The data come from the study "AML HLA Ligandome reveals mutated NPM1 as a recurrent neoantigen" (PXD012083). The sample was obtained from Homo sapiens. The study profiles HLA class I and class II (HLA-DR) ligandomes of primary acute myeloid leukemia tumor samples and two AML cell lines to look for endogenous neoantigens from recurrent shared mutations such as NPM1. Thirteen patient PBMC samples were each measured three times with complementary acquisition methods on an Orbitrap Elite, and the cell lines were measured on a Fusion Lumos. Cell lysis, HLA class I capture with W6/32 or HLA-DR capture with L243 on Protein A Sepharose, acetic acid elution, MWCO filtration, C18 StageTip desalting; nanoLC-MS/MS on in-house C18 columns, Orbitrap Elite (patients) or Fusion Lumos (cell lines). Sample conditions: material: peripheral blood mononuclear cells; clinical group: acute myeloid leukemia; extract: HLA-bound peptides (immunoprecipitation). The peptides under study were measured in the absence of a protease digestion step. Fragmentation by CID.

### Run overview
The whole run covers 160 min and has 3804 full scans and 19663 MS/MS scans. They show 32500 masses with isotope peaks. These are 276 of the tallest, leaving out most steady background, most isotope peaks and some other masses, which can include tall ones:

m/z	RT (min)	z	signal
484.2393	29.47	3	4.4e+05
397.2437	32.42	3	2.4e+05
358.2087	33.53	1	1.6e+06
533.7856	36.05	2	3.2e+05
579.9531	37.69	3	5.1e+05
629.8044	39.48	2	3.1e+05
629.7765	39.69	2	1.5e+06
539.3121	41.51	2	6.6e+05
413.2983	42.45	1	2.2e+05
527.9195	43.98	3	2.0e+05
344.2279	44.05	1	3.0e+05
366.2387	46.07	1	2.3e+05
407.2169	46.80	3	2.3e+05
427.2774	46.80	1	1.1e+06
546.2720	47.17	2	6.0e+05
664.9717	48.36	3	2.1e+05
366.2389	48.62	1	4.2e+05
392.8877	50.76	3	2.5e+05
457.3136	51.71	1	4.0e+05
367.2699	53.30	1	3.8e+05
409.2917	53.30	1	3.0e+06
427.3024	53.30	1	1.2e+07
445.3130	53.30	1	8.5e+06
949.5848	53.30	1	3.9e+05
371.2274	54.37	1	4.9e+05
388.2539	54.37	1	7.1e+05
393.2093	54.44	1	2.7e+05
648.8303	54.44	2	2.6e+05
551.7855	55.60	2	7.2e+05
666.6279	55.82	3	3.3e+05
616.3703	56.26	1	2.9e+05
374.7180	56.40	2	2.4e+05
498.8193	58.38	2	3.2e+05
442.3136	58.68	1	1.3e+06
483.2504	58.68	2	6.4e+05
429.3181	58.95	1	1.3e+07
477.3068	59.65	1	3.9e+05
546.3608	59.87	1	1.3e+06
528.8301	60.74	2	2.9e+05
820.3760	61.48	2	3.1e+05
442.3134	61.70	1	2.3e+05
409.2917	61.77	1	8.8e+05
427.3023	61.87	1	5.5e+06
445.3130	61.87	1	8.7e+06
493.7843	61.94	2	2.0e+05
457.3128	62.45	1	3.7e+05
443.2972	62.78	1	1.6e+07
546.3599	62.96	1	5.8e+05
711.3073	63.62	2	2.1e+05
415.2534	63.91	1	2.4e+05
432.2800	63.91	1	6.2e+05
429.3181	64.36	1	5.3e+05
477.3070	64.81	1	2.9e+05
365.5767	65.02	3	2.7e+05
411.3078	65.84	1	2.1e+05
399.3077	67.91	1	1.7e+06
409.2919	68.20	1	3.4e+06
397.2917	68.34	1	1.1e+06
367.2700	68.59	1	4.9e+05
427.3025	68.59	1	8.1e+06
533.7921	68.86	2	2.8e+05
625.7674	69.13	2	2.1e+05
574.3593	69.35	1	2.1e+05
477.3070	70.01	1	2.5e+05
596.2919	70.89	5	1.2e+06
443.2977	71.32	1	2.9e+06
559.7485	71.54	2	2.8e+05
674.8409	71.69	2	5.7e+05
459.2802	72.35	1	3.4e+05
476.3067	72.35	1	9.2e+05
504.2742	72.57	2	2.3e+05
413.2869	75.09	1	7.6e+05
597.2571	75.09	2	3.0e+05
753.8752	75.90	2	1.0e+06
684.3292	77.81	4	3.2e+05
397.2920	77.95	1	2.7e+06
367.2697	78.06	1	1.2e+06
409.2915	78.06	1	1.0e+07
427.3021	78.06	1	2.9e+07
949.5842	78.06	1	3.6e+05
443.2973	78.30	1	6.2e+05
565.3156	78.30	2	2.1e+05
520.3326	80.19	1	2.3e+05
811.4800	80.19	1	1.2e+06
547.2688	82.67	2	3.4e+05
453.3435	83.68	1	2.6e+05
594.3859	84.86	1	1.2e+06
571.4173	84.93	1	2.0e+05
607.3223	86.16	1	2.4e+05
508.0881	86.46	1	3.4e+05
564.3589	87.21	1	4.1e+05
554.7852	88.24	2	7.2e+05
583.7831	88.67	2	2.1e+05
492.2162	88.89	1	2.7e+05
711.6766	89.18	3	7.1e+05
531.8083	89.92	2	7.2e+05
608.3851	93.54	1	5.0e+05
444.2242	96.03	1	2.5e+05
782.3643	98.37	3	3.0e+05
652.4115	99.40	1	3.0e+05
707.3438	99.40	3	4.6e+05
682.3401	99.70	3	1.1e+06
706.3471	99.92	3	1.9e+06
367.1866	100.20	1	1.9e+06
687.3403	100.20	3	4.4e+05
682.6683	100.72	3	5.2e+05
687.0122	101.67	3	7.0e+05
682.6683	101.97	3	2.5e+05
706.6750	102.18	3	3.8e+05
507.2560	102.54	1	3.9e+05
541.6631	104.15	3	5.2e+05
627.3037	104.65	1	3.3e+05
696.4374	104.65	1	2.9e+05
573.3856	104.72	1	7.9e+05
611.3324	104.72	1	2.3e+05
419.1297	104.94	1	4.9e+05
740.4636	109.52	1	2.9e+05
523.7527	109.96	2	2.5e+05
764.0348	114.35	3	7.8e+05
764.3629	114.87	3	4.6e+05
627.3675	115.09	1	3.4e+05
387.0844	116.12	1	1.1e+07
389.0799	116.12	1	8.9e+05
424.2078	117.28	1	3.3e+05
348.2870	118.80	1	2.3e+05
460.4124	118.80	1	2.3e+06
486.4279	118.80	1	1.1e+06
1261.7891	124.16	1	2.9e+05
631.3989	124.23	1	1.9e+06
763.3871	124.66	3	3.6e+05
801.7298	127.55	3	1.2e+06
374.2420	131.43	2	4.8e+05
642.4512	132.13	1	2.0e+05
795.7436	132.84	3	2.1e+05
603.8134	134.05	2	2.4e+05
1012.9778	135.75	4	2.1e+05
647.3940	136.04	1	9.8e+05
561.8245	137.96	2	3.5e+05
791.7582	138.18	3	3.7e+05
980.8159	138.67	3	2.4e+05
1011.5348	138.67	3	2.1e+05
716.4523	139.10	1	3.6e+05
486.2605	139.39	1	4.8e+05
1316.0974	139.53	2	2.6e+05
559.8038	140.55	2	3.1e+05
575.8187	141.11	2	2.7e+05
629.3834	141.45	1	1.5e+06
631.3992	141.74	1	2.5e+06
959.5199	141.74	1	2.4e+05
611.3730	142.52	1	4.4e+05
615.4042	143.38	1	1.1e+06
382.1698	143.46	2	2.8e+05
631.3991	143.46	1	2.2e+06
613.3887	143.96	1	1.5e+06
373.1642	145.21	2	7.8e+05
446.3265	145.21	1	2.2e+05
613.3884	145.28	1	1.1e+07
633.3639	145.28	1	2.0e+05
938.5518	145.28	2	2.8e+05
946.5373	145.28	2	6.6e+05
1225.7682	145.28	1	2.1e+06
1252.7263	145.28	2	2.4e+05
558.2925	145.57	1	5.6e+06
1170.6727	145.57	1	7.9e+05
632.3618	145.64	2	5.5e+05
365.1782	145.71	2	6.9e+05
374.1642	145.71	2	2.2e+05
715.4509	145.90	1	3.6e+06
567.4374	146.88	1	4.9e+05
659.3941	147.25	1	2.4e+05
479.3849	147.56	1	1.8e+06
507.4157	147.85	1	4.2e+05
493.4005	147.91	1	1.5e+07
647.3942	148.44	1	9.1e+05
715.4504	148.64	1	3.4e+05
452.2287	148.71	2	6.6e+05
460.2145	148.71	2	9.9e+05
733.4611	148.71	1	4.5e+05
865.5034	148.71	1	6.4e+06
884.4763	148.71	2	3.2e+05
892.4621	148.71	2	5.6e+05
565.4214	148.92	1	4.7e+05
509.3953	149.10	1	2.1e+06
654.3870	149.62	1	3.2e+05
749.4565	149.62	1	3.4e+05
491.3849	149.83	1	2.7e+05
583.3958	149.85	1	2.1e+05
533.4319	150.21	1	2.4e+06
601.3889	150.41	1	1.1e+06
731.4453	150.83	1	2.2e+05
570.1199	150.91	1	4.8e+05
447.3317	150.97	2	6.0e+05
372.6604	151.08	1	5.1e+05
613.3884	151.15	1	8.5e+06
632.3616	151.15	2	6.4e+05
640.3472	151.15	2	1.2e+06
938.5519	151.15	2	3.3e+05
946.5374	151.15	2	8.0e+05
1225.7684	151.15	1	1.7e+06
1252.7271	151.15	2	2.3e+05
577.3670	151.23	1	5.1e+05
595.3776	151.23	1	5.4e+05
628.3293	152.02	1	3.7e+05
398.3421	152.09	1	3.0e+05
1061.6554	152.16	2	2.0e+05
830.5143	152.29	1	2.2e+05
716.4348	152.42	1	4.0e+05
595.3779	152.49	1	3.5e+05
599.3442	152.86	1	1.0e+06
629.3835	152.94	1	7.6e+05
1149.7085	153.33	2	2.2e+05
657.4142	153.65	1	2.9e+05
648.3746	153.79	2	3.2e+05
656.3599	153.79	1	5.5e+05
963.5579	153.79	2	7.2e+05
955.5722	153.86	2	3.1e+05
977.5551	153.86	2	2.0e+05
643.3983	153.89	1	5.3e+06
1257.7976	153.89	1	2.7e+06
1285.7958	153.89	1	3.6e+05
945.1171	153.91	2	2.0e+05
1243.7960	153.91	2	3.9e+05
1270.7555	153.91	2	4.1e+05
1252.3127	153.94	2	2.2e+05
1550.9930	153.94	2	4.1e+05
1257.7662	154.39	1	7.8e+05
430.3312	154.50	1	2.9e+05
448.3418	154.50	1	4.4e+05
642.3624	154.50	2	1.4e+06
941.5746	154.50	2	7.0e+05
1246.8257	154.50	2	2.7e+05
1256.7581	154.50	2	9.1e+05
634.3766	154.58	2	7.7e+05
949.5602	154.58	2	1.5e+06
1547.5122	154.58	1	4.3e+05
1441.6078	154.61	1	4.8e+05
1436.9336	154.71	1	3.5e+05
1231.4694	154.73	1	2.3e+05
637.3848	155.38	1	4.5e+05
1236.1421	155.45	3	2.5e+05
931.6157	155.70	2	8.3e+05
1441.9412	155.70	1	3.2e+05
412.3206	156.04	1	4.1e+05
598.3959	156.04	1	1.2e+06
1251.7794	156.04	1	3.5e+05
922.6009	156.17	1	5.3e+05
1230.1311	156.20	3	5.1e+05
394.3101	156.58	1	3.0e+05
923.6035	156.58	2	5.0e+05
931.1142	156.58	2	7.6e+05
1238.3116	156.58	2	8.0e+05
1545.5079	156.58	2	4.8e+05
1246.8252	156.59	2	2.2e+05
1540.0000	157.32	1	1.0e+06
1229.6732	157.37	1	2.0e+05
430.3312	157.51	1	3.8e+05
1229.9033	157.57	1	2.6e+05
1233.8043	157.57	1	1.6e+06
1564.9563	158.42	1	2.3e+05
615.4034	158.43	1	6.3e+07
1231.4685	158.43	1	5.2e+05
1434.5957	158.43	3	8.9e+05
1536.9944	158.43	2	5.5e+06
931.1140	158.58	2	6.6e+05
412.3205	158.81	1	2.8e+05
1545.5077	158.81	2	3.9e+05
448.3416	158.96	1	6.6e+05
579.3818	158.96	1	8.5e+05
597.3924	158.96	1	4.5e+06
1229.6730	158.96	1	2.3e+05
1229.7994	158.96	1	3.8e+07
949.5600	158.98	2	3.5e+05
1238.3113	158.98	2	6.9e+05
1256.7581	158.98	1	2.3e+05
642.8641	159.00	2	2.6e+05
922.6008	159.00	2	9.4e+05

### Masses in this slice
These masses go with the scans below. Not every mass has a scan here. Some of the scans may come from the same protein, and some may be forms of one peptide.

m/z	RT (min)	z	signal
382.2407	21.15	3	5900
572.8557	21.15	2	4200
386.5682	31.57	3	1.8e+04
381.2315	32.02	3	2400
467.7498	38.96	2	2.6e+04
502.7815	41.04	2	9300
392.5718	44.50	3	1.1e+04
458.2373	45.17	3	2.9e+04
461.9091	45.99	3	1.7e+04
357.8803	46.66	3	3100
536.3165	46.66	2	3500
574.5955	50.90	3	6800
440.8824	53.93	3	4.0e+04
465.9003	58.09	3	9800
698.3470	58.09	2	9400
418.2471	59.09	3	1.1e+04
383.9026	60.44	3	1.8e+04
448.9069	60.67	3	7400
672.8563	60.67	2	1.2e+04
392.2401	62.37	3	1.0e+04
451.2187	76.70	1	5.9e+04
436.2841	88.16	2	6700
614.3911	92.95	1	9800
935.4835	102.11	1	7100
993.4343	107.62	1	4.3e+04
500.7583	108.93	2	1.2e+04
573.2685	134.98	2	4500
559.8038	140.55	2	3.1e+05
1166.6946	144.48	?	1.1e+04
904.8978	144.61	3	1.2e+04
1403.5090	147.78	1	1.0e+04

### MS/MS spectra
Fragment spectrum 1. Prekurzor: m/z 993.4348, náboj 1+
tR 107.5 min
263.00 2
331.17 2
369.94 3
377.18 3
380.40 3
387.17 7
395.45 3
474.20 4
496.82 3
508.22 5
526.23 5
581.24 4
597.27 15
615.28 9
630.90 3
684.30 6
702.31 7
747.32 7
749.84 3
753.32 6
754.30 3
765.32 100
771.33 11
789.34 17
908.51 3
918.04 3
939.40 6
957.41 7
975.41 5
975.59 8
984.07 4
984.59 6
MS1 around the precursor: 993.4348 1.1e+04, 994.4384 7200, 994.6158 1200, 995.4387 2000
Call: EVPSMASSW
Assignment confidence: confident
Close rivals: none close
Protein: Serine/arginine repetitive matrix protein 2 (SRRM2, Q9UQ35)
Ion assignments: 765.32 = y7; 789.34 = b8; 597.27 = b6-H2O; 771.33 = b8-H2O; 615.28 = b6; 387.17 = internal PSMA; 747.32 = y7-H2O; 702.31 = b7; 684.30 = b7-H2O; 975.41 = prec-H2O; 526.23 = b5-H2O; 474.20 = internal PSMAS; 581.24 = y5

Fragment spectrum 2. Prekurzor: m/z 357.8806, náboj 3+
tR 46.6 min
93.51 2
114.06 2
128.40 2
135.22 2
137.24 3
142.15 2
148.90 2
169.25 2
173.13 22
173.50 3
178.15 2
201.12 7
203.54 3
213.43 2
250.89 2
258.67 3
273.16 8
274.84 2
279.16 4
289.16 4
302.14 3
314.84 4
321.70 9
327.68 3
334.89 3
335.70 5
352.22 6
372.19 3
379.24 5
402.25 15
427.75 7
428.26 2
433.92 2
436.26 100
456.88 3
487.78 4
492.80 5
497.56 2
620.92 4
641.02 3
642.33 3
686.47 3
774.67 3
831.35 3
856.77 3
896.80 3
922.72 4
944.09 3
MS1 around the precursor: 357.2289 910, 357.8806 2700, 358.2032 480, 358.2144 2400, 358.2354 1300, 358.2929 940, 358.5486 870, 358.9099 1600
Call: SLNNKILNR
Assignment confidence: confident
Close rivals: none close
Protein: RecQ-mediated genome instability protein 1 (RMI1, Q9H9A7)
Ion assignments: 436.26 = y7²⁺; 173.13 = a2; 402.25 = y3; 427.75 = y7-NH3²⁺; 201.12 = b2; 492.80 = y8²⁺; 335.70 = b6²⁺; 379.24 = y6²⁺; 289.16 = y2; 279.16 = b5²⁺

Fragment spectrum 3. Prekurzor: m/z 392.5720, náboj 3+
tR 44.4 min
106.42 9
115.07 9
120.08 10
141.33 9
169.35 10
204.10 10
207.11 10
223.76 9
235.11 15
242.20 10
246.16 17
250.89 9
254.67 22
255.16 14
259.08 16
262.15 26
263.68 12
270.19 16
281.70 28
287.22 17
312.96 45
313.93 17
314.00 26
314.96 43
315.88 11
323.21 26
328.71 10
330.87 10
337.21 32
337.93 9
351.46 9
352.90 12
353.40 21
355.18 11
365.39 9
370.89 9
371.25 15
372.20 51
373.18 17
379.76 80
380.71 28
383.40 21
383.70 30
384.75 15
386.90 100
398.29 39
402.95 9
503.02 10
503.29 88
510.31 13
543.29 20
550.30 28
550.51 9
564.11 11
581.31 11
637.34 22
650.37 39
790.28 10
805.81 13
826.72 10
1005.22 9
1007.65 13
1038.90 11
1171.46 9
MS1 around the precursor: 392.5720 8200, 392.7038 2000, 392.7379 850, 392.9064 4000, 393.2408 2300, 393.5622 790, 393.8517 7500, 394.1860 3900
Call: RIKQFLQSR
Assignment confidence: confident
Close rivals: none close
Protein: Signal transducer and activator of transcription 3 (STAT3, P40763)
Ion assignments: 386.90 = prec-NH3³⁺; 503.29 = y4; 372.20 = y3-H2O; 398.29 = b3; 650.37 = y5; 337.21 = b5²⁺; 380.71 = y6-H2O²⁺; 262.15 = y2; 254.67 = b4-H2O²⁺; 373.18 = y3-NH3; 270.19 = b2; 384.75 = b6-H2O²⁺; 255.16 = b4-NH3²⁺; 510.31 = y8²⁺; 263.68 = b4²⁺; 120.08 = imm. F; 242.20 = a2

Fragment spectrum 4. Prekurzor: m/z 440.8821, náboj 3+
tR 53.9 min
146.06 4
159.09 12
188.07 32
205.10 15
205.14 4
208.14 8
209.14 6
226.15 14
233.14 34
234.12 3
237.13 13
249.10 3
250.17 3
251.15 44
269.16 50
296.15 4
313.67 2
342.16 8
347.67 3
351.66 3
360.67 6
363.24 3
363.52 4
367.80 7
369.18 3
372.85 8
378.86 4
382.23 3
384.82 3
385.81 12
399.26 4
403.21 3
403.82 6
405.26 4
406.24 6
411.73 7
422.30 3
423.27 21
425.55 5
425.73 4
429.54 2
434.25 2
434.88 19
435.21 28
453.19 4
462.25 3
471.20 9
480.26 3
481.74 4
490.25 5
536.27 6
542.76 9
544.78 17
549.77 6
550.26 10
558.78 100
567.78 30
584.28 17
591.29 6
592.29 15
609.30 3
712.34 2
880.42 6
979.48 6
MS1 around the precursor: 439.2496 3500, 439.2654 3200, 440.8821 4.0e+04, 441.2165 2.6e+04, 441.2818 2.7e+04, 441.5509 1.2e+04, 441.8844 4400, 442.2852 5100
Call: HVKDEQIEHW
Assignment confidence: confident
Close rivals: none close
Protein: Lysine-specific histone demethylase 1A (KDM1A, O60341)
Ion assignments: 558.78 = b9²⁺; 435.21 = prec-NH3³⁺; 434.88 = prec-H2O³⁺; 584.28 = y4; 205.10 = y1; 592.29 = y9²⁺; 237.13 = b2; 159.09 = imm. W; 550.26 = b9-NH3²⁺; 471.20 = y3; 542.76 = y8²⁺; 342.16 = y2; 591.29 = b5-H2O; 549.77 = b9-H2O²⁺; 979.48 = b8; 209.14 = a2; 360.67 = b6-NH3²⁺; 490.25 = b8²⁺; 453.19 = y3-H2O; 296.15 = b5-H2O²⁺; 425.73 = b7²⁺; 481.74 = b8-NH3²⁺; 369.18 = b6²⁺; 347.67 = y5-H2O²⁺; 462.25 = b4-H2O; 480.26 = b4; 609.30 = b5; 712.34 = y5

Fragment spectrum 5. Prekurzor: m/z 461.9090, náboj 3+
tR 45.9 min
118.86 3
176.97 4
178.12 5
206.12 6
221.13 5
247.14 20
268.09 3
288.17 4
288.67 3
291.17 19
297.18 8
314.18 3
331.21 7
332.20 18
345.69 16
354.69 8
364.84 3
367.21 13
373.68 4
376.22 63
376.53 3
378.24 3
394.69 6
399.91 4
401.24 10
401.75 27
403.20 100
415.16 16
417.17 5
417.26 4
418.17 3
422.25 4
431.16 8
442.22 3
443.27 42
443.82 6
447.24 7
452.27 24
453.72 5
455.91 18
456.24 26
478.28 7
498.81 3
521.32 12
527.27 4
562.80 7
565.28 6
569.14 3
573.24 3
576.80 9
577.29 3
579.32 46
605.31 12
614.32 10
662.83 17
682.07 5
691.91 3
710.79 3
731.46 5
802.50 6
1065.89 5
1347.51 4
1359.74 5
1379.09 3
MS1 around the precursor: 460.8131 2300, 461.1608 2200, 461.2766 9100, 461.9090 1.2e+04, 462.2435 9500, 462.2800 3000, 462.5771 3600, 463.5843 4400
Call: RVYRDDTFVGR
Assignment confidence: confident
Close rivals: none close
Protein: NHS-like protein 3 (NHSL3, Q9P206)
Ion assignments: 403.20 = b6²⁺; 579.32 = y5; 456.24 = prec-NH3³⁺; 455.91 = prec-H2O³⁺; 345.69 = b5²⁺; 605.31 = b10²⁺; 614.32 = y10²⁺; 576.80 = b9²⁺; 331.21 = y3; 478.28 = y4; 394.69 = b6-NH3²⁺; 453.72 = b7²⁺; 288.17 = b4²⁺; 527.27 = b8²⁺; 314.18 = y3-NH3

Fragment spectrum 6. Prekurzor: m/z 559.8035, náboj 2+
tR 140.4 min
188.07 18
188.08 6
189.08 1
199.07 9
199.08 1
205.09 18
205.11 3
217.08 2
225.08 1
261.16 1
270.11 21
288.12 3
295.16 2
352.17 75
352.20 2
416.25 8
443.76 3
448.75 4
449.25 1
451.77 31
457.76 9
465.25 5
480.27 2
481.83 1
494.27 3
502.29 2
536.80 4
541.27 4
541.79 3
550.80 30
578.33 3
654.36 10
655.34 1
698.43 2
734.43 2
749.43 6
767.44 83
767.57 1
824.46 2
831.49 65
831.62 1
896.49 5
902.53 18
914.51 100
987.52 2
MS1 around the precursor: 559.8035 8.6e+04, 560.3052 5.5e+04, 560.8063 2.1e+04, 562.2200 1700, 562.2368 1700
Call: DTAPRILFW
Assignment confidence: confident
Close rivals: none close
Protein: V-type proton ATPase subunit S1 (ATP6AP1, Q15904)
Ion assignments: 914.51 = b8; 767.44 = b7; 352.17 = y2; 831.49 = y6; 451.77 = y7²⁺; 550.80 = prec-H2O²⁺; 270.11 = b3-H2O; 902.53 = y7; 654.36 = b6; 457.76 = b8²⁺; 416.25 = y6²⁺; 749.43 = b7-H2O; 465.25 = y3; 896.49 = b8-H2O; 541.27 = b5; 448.75 = b8-H2O²⁺; 578.33 = y4; 288.12 = b3; 502.29 = y8²⁺; 734.43 = y5; 449.25 = b8-NH3²⁺

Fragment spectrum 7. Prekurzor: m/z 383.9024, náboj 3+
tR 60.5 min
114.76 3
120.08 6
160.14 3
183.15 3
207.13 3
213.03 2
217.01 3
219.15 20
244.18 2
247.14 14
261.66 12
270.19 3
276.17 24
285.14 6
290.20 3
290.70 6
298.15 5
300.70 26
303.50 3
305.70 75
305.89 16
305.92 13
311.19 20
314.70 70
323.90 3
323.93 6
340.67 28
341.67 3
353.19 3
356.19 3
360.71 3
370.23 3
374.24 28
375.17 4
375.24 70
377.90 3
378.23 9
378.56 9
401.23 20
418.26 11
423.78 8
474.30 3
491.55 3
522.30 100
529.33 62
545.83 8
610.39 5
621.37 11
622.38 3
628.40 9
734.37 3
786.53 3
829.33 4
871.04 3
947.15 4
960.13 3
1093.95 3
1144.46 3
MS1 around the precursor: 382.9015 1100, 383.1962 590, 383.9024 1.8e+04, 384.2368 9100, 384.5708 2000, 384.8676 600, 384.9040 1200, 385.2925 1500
Call: RLMKVFVTR
Assignment confidence: confident
Close rivals: none close
Protein: Glyoxylate reductase/hydroxypyruvate reductase (GRHPR, Q9UBQ7)
Ion assignments: 522.30 = y4; 305.70 = b5-H2O²⁺; 314.70 = b5²⁺; 375.24 = y3; 529.33 = b4; 276.17 = y2; 219.15 = internal VF-CO; 311.19 = y5²⁺; 401.23 = b3; 247.14 = internal VF; 261.66 = y4²⁺; 621.37 = y5; 628.40 = b5; 378.56 = prec-NH3³⁺ M+1; 378.23 = prec-NH3³⁺; 120.08 = imm. F; 377.90 = prec-H2O³⁺; 270.19 = b2; 474.30 = internal KVFV

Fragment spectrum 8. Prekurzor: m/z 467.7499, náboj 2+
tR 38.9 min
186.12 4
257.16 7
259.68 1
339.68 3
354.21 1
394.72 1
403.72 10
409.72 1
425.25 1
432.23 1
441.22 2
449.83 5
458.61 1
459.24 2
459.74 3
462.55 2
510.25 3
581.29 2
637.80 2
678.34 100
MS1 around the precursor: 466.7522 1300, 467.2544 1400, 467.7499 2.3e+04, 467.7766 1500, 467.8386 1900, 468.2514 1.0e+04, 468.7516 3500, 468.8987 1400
Call: AGKPAFMGR
Assignment confidence: confident
Close rivals: none close
Protein: Structural maintenance of chromosomes protein 5 (SMC5, Q8IY18)
Ion assignments: 678.34 = y6; 403.72 = y7²⁺; 257.16 = b3; 186.12 = internal GK; 339.68 = y6²⁺; 510.25 = y4; 581.29 = y5; 459.24 = prec-NH3²⁺; 354.21 = b4; 432.23 = y8²⁺; 425.25 = b5

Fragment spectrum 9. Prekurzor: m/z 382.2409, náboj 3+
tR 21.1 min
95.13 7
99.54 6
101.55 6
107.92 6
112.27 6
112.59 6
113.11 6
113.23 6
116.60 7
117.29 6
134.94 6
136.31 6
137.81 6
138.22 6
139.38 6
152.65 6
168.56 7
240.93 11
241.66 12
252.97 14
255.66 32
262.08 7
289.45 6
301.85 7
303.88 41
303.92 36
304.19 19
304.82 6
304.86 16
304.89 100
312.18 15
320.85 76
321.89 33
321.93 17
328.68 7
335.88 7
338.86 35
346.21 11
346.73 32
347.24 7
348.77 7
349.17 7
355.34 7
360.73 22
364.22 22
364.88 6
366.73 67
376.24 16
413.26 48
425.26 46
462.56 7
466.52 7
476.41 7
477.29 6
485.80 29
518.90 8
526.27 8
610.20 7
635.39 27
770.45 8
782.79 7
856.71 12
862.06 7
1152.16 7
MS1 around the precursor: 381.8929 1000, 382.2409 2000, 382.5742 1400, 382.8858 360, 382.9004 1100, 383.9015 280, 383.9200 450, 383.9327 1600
Call: RQKPPIIHR
Assignment confidence: confident
Close rivals: none close
Protein: Cyclin-G-associated kinase (GAK, O14976)
Ion assignments: 366.73 = y6²⁺; 413.26 = b3; 425.26 = y3; 255.66 = b4²⁺; 485.80 = b8²⁺; 635.39 = y5; 360.73 = b6²⁺; 304.19 = b5²⁺; 376.24 = prec-H2O³⁺; 312.18 = y2; 477.29 = b8-NH3²⁺

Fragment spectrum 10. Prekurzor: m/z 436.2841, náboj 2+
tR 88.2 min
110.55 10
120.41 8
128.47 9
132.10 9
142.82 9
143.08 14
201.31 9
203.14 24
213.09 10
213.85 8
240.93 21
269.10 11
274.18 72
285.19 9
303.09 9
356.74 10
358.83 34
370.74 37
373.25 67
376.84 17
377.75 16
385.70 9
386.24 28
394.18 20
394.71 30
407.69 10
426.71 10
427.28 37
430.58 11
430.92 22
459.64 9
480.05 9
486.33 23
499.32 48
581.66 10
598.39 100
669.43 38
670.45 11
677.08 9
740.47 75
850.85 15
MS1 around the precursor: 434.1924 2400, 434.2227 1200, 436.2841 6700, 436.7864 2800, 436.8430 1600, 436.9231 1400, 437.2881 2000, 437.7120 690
Call: GKTVIVAAL
Assignment confidence: confident
Close rivals: none close
Protein: Thymidine kinase, cytosolic (TK1, P04183)
Ion assignments: 598.39 = b6; 740.47 = b8; 274.18 = y3; 373.25 = y4; 499.32 = b5; 669.43 = b7; 370.74 = b8²⁺; 427.28 = prec-H2O²⁺; 386.24 = b4; 203.14 = y2; 486.33 = y5; 143.08 = internal AA; 132.10 = y1

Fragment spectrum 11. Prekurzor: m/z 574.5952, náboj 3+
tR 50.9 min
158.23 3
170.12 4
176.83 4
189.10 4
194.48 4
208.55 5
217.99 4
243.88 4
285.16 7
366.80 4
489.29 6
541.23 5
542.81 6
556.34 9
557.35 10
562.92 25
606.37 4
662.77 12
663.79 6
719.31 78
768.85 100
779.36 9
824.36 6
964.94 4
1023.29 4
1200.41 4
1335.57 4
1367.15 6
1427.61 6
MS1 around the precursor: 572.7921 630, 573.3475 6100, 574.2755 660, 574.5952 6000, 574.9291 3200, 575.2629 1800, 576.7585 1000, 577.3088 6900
Call: unassigned

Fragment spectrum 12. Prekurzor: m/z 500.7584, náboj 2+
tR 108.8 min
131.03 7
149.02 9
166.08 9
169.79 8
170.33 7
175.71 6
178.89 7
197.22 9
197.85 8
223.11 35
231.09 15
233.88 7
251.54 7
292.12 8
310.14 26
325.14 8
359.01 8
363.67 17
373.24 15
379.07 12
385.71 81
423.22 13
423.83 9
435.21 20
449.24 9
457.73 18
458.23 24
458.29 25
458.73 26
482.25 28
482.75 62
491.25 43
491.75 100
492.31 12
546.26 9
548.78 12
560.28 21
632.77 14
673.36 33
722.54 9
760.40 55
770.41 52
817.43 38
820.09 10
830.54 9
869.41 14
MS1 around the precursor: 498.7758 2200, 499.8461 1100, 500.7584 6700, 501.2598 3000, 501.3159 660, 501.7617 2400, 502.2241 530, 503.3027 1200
Call: ETPLHISGF
Assignment confidence: confident
Close rivals: none close
Protein: RNA-binding protein NOB1 (NOB1, Q9ULX3)
Ion assignments: 491.75 = prec-H2O²⁺; 385.71 = y7²⁺; 760.40 = b7-H2O; 770.41 = y7; 817.43 = b8-H2O; 223.11 = y2; 673.36 = y6; 310.14 = y3; 560.28 = y5; 231.09 = b2; 423.22 = y4; 166.08 = y1; 292.12 = y3-H2O

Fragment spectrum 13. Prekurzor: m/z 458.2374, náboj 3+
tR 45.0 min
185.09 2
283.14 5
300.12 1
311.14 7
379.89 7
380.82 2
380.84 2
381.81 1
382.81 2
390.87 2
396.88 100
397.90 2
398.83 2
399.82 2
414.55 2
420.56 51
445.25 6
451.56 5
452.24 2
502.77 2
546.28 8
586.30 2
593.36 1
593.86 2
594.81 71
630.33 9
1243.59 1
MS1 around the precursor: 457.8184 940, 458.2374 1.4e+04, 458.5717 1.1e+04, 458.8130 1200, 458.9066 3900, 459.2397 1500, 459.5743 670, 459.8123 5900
Call: (ac)-AAPSDGFKPRER
Assignment confidence: fairly confident
Close rivals: none close
Protein: Ribosomal RNA small subunit methyltransferase NEP1 (EMG1, Q92979)
Ion assignments: 396.88 = y10³⁺; 594.81 = y10²⁺; 420.56 = y11³⁺; 630.33 = y11²⁺; 546.28 = y9²⁺; 445.25 = y7²⁺; 452.24 = prec-H2O³⁺; 185.09 = b2; 502.77 = y8²⁺; 300.12 = internal PSD

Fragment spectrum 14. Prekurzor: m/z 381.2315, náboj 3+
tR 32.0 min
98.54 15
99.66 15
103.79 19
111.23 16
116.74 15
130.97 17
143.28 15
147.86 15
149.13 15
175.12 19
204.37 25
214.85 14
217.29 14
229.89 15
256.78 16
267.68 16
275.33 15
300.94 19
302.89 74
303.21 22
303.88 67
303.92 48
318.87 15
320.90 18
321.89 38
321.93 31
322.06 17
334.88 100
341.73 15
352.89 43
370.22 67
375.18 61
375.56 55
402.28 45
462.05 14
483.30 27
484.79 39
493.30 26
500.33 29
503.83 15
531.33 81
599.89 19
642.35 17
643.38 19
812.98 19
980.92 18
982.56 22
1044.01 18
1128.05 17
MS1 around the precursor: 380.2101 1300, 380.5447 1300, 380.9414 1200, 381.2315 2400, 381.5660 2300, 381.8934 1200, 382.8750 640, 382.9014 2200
Call: RVNLQEVKR
Assignment confidence: confident
Close rivals: none close
Protein: WD repeat-containing protein 11 (WDR11, Q9BZH6)
Ion assignments: 531.33 = y4; 370.22 = b3; 375.56 = prec-NH3³⁺; 402.28 = y3; 483.30 = b4; 493.30 = y8²⁺; 303.21 = y2; 175.12 = y1; 642.35 = y5-NH3

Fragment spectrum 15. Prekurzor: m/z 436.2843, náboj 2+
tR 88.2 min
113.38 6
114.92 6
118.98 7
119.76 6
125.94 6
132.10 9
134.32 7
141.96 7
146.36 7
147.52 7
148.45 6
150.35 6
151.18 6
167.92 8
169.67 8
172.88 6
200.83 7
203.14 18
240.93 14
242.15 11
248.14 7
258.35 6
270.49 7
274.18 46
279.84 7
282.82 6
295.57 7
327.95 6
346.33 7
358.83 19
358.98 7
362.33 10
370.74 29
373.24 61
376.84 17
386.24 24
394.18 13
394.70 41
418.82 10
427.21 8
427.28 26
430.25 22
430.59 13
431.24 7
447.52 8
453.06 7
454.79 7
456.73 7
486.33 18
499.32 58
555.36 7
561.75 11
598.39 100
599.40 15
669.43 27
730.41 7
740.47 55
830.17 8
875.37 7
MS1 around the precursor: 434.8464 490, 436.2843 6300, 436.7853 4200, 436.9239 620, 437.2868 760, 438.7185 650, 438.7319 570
Same precursor as scan 10 and at about the same time. The peaks in common include scan 10's b7, b8, b8²⁺, y1, y2, y3, y4 and y5.
Call: GKTVIVAAL
Assignment confidence: confident
Close rivals: none close
Protein: Thymidine kinase, cytosolic (TK1, P04183)
Ion assignments: 598.39 = b6; 373.24 = y4; 499.32 = b5; 740.47 = b8; 274.18 = y3; 370.74 = b8²⁺; 669.43 = b7; 427.28 = prec-H2O²⁺; 386.24 = b4; 203.14 = y2; 486.33 = y5; 242.15 = internal VAA; 132.10 = y1

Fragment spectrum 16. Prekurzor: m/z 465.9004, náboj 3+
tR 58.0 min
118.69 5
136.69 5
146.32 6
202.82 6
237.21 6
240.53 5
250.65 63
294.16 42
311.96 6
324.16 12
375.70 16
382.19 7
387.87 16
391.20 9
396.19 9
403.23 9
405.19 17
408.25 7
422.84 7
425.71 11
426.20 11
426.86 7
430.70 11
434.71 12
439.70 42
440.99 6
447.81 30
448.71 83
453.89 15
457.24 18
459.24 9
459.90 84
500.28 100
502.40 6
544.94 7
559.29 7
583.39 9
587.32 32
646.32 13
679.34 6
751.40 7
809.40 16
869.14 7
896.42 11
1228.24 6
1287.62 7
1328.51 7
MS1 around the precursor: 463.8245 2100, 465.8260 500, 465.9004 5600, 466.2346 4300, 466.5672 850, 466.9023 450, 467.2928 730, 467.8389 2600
Call: DSRSLSYSPVER
Assignment confidence: fairly confident
Close rivals: none close
Protein: Serine/arginine repetitive matrix protein 2 (SRRM2, Q9UQ35)
Ion assignments: 500.28 = y4; 459.90 = prec-H2O³⁺; 448.71 = b8²⁺; 250.65 = y4²⁺; 294.16 = y5²⁺; 439.70 = b8-H2O²⁺; 587.32 = y5; 405.19 = b7²⁺; 375.70 = y6²⁺; 646.32 = b6; 896.42 = b8; 396.19 = b7-H2O²⁺; 403.23 = y3

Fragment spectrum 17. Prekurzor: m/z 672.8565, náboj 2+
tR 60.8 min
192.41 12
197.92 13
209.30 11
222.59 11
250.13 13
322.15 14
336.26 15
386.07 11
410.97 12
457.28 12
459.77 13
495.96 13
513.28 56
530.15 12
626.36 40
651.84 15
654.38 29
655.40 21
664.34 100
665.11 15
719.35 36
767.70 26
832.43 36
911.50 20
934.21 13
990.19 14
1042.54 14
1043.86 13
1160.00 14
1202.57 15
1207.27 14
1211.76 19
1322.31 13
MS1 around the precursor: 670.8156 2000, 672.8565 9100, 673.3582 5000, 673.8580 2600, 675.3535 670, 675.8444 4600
Call: RINELPSTMQR
Assignment confidence: fairly confident
Close rivals: none close
Protein: Protein numb homolog (NUMB, P49757)
Ion assignments: 664.34 = prec-NH3²⁺; 513.28 = b4; 626.36 = b5; 719.35 = y6; 832.43 = y7; 911.50 = b8; 1042.54 = b9

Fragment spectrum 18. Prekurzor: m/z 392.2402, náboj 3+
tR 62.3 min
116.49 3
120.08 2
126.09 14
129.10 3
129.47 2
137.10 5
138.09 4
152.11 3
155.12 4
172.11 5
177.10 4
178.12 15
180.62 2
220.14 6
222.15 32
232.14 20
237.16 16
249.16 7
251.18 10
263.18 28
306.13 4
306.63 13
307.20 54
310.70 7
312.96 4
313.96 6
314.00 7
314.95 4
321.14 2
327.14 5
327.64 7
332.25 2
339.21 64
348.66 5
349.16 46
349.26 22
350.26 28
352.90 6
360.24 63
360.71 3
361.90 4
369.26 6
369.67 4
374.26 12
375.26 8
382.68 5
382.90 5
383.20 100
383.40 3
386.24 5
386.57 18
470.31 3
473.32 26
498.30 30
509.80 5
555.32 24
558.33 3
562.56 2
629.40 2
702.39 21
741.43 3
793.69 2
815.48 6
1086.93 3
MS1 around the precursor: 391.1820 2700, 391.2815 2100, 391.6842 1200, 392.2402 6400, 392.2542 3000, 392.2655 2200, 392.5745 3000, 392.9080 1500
Call: RVLEGFIKGR
Assignment confidence: confident
Close rivals: none close
Protein: Protein disulfide isomerase CRELD1 (CRELD1, Q96HD1)
Ion assignments: 339.21 = y6²⁺; 360.24 = y3; 498.30 = b4; 473.32 = y4; 555.32 = b5; 702.39 = b6; 232.14 = y2; 386.57 = prec-NH3³⁺; 237.16 = y4²⁺; 310.70 = y5²⁺; 369.26 = b3; 815.48 = b7; 509.80 = y9²⁺; 386.24 = prec-H2O³⁺; 172.11 = y3-NH3²⁺; 470.31 = a4; 180.62 = y3²⁺; 120.08 = b2-NH3²⁺

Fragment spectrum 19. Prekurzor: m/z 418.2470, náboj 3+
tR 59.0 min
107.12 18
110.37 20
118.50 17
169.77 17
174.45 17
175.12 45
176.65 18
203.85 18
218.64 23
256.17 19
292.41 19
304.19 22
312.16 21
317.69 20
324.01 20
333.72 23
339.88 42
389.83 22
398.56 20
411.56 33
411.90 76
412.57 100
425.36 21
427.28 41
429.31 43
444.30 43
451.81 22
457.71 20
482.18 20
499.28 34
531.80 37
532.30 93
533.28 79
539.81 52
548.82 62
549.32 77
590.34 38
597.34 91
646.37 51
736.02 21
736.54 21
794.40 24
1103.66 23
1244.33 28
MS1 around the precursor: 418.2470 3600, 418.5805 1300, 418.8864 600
Call: RVYNIYIRR
Assignment confidence: confident
Close rivals: none close
Protein: Adhesion G-protein coupled receptor G5 (ADGRG5, Q8IZF4)
Ion assignments: 412.57 = prec-NH3³⁺; 533.28 = b4; 549.32 = y8²⁺ M+1; 548.82 = y8²⁺; 539.81 = b8²⁺; 646.37 = b5; 175.12 = y1; 444.30 = y3; 427.28 = y3-NH3; 590.34 = y4-NH3; 499.28 = y7²⁺; 304.19 = y4²⁺; 256.17 = b2

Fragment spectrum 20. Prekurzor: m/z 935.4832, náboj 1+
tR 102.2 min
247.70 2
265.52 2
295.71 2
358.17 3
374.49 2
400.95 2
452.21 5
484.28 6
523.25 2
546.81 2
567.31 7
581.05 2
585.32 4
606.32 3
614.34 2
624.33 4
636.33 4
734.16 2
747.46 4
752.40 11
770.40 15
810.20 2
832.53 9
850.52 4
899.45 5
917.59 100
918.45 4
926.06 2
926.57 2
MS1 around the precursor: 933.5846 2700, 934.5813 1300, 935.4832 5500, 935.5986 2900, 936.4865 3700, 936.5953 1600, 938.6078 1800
Call: EVALATGQF
Assignment confidence: confident
Close rivals: none close
Protein: Transcription factor Dp-2 (TFDP2, Q14188)
Ion assignments: 770.40 = b8; 752.40 = b8-H2O; 567.31 = b6-H2O; 484.28 = b5; 452.21 = y4; 585.32 = b6; 918.45 = prec-NH3; 636.33 = y6; 624.33 = b7-H2O; 358.17 = internal ATGQ; 523.25 = y5

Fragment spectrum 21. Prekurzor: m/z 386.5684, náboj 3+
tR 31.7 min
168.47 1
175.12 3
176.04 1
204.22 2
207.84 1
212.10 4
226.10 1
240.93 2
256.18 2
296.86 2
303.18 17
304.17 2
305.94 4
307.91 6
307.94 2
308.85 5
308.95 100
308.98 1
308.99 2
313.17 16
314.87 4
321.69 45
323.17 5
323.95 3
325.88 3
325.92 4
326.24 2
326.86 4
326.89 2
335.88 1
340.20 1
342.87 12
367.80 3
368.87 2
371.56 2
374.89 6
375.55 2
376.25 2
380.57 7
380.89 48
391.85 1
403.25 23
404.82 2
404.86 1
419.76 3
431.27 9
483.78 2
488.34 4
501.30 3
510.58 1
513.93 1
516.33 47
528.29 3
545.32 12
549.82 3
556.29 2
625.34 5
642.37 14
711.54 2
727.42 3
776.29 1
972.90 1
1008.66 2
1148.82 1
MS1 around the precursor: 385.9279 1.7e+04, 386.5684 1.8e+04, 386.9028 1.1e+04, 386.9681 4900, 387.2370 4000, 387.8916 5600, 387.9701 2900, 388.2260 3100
Call: RVFLPNKQR
Assignment confidence: confident
Close rivals: none close
Protein: Serine/threonine-protein kinase B-raf (BRAF, P15056) (or a close relative)
Ion assignments: 380.89 = prec-NH3³⁺; 516.33 = b4; 321.69 = y5²⁺; 403.25 = b3; 303.18 = y2; 313.17 = y5-NH3²⁺; 642.37 = y5; 545.32 = y4; 431.27 = y3; 380.57 = prec-H2O³⁺; 625.34 = y5-NH3; 212.10 = internal PN; 488.34 = a4; 501.30 = y8²⁺; 528.29 = y4-NH3; 175.12 = y1; 727.42 = b6; 256.18 = b2; 483.78 = b8-NH3²⁺; 340.20 = internal PNK

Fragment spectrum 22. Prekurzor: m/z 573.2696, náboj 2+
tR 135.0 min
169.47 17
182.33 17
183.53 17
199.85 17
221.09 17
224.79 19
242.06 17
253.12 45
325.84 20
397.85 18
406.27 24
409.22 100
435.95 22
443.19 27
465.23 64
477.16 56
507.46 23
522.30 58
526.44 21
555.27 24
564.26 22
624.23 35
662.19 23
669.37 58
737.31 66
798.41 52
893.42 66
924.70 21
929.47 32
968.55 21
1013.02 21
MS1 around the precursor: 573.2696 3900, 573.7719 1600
Call: DTMEFIRSF
Assignment confidence: confident
Close rivals: none close
Protein: Centriolar coiled-coil protein of 110 kDa (CCP110, O43303)
Ion assignments: 409.22 = y3; 737.31 = b6; 893.42 = b7; 465.23 = y7²⁺; 669.37 = y5; 522.30 = y4; 477.16 = b4; 798.41 = y6; 253.12 = y2; 624.23 = b5; 564.26 = prec-H2O²⁺

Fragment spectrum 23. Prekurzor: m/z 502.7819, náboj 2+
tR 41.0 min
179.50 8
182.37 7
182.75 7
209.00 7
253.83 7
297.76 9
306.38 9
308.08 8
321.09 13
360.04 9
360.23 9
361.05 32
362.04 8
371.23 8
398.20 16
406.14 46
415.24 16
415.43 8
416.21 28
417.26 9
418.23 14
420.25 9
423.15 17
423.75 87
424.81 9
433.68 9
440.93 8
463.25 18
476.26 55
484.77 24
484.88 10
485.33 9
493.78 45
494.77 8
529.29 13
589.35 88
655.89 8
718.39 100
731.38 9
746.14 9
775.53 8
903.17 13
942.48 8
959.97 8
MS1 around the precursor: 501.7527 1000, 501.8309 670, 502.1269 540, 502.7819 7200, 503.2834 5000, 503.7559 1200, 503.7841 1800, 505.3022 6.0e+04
Call: GTKEICVVR
Assignment confidence: fairly confident
Close rivals: none close
Protein: PHD finger protein 3 (PHF3, Q92576)
Ion assignments: 718.39 = y6; 589.35 = y5; 423.75 = y7²⁺; 476.26 = y4; 493.78 = prec-H2O²⁺; 416.21 = b4; 398.20 = b4-H2O; 415.24 = y7-NH3²⁺; 529.29 = b5; 731.38 = b7; 371.23 = internal KEI

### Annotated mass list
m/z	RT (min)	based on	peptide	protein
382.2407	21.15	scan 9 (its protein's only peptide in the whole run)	RQKPPIIHR	GAK (rests on one peptide)
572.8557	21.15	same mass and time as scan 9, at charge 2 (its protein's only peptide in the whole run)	RQKPPIIHR	GAK (rests on one peptide)
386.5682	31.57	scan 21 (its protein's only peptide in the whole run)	RVFLPNKQR	BRAF (or a close relative) (rests on one peptide)
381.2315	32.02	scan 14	RVNLQEVKR	WDR11
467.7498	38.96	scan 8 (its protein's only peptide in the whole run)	AGKPAFMGR	SMC5 (rests on one peptide)
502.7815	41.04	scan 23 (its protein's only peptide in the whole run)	GTKEICVVR	PHF3 (rests on one peptide)
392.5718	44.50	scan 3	RIKQFLQSR	STAT3
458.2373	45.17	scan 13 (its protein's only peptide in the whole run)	(ac)-AAPSDGFKPRER	EMG1 (rests on one peptide)
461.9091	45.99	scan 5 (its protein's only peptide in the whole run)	RVYRDDTFVGR	NHSL3 (rests on one peptide)
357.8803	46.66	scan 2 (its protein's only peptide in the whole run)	SLNNKILNR	RMI1 (rests on one peptide)
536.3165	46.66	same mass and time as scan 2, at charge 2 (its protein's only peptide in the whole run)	SLNNKILNR	RMI1 (rests on one peptide)
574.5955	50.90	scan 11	unknown	-
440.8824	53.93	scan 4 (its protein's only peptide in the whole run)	HVKDEQIEHW	KDM1A (rests on one peptide)
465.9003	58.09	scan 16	DSRSLSYSPVER	SRRM2
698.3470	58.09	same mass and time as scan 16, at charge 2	DSRSLSYSPVER	SRRM2
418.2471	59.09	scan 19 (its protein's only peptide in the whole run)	RVYNIYIRR	ADGRG5 (rests on one peptide)
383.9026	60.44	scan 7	RLMKVFVTR	GRHPR
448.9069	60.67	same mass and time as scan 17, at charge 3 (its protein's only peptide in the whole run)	RINELPSTMQR	NUMB (rests on one peptide)
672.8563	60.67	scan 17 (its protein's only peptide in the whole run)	RINELPSTMQR	NUMB (rests on one peptide)
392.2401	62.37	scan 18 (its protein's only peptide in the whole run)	RVLEGFIKGR	CRELD1 (rests on one peptide)
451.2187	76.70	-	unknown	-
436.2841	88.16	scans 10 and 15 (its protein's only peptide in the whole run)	GKTVIVAAL	TK1 (rests on one peptide)
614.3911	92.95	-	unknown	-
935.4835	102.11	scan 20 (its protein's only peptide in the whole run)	EVALATGQF	TFDP2 (rests on one peptide)
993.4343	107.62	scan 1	EVPSMASSW	SRRM2
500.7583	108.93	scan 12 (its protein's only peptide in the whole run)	ETPLHISGF	NOB1 (rests on one peptide)
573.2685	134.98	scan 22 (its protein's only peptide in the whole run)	DTMEFIRSF	CCP110 (rests on one peptide)
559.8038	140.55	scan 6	DTAPRILFW	ATP6AP1
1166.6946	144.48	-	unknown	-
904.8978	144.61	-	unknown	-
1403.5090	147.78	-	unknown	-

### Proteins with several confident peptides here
- Scans 1 and 16: 2 peptides of Serine/arginine repetitive matrix protein 2 (SRRM2, Q9UQ35). These scans cover residues 1297-1305 and 2687-2698 of its 2752 residues.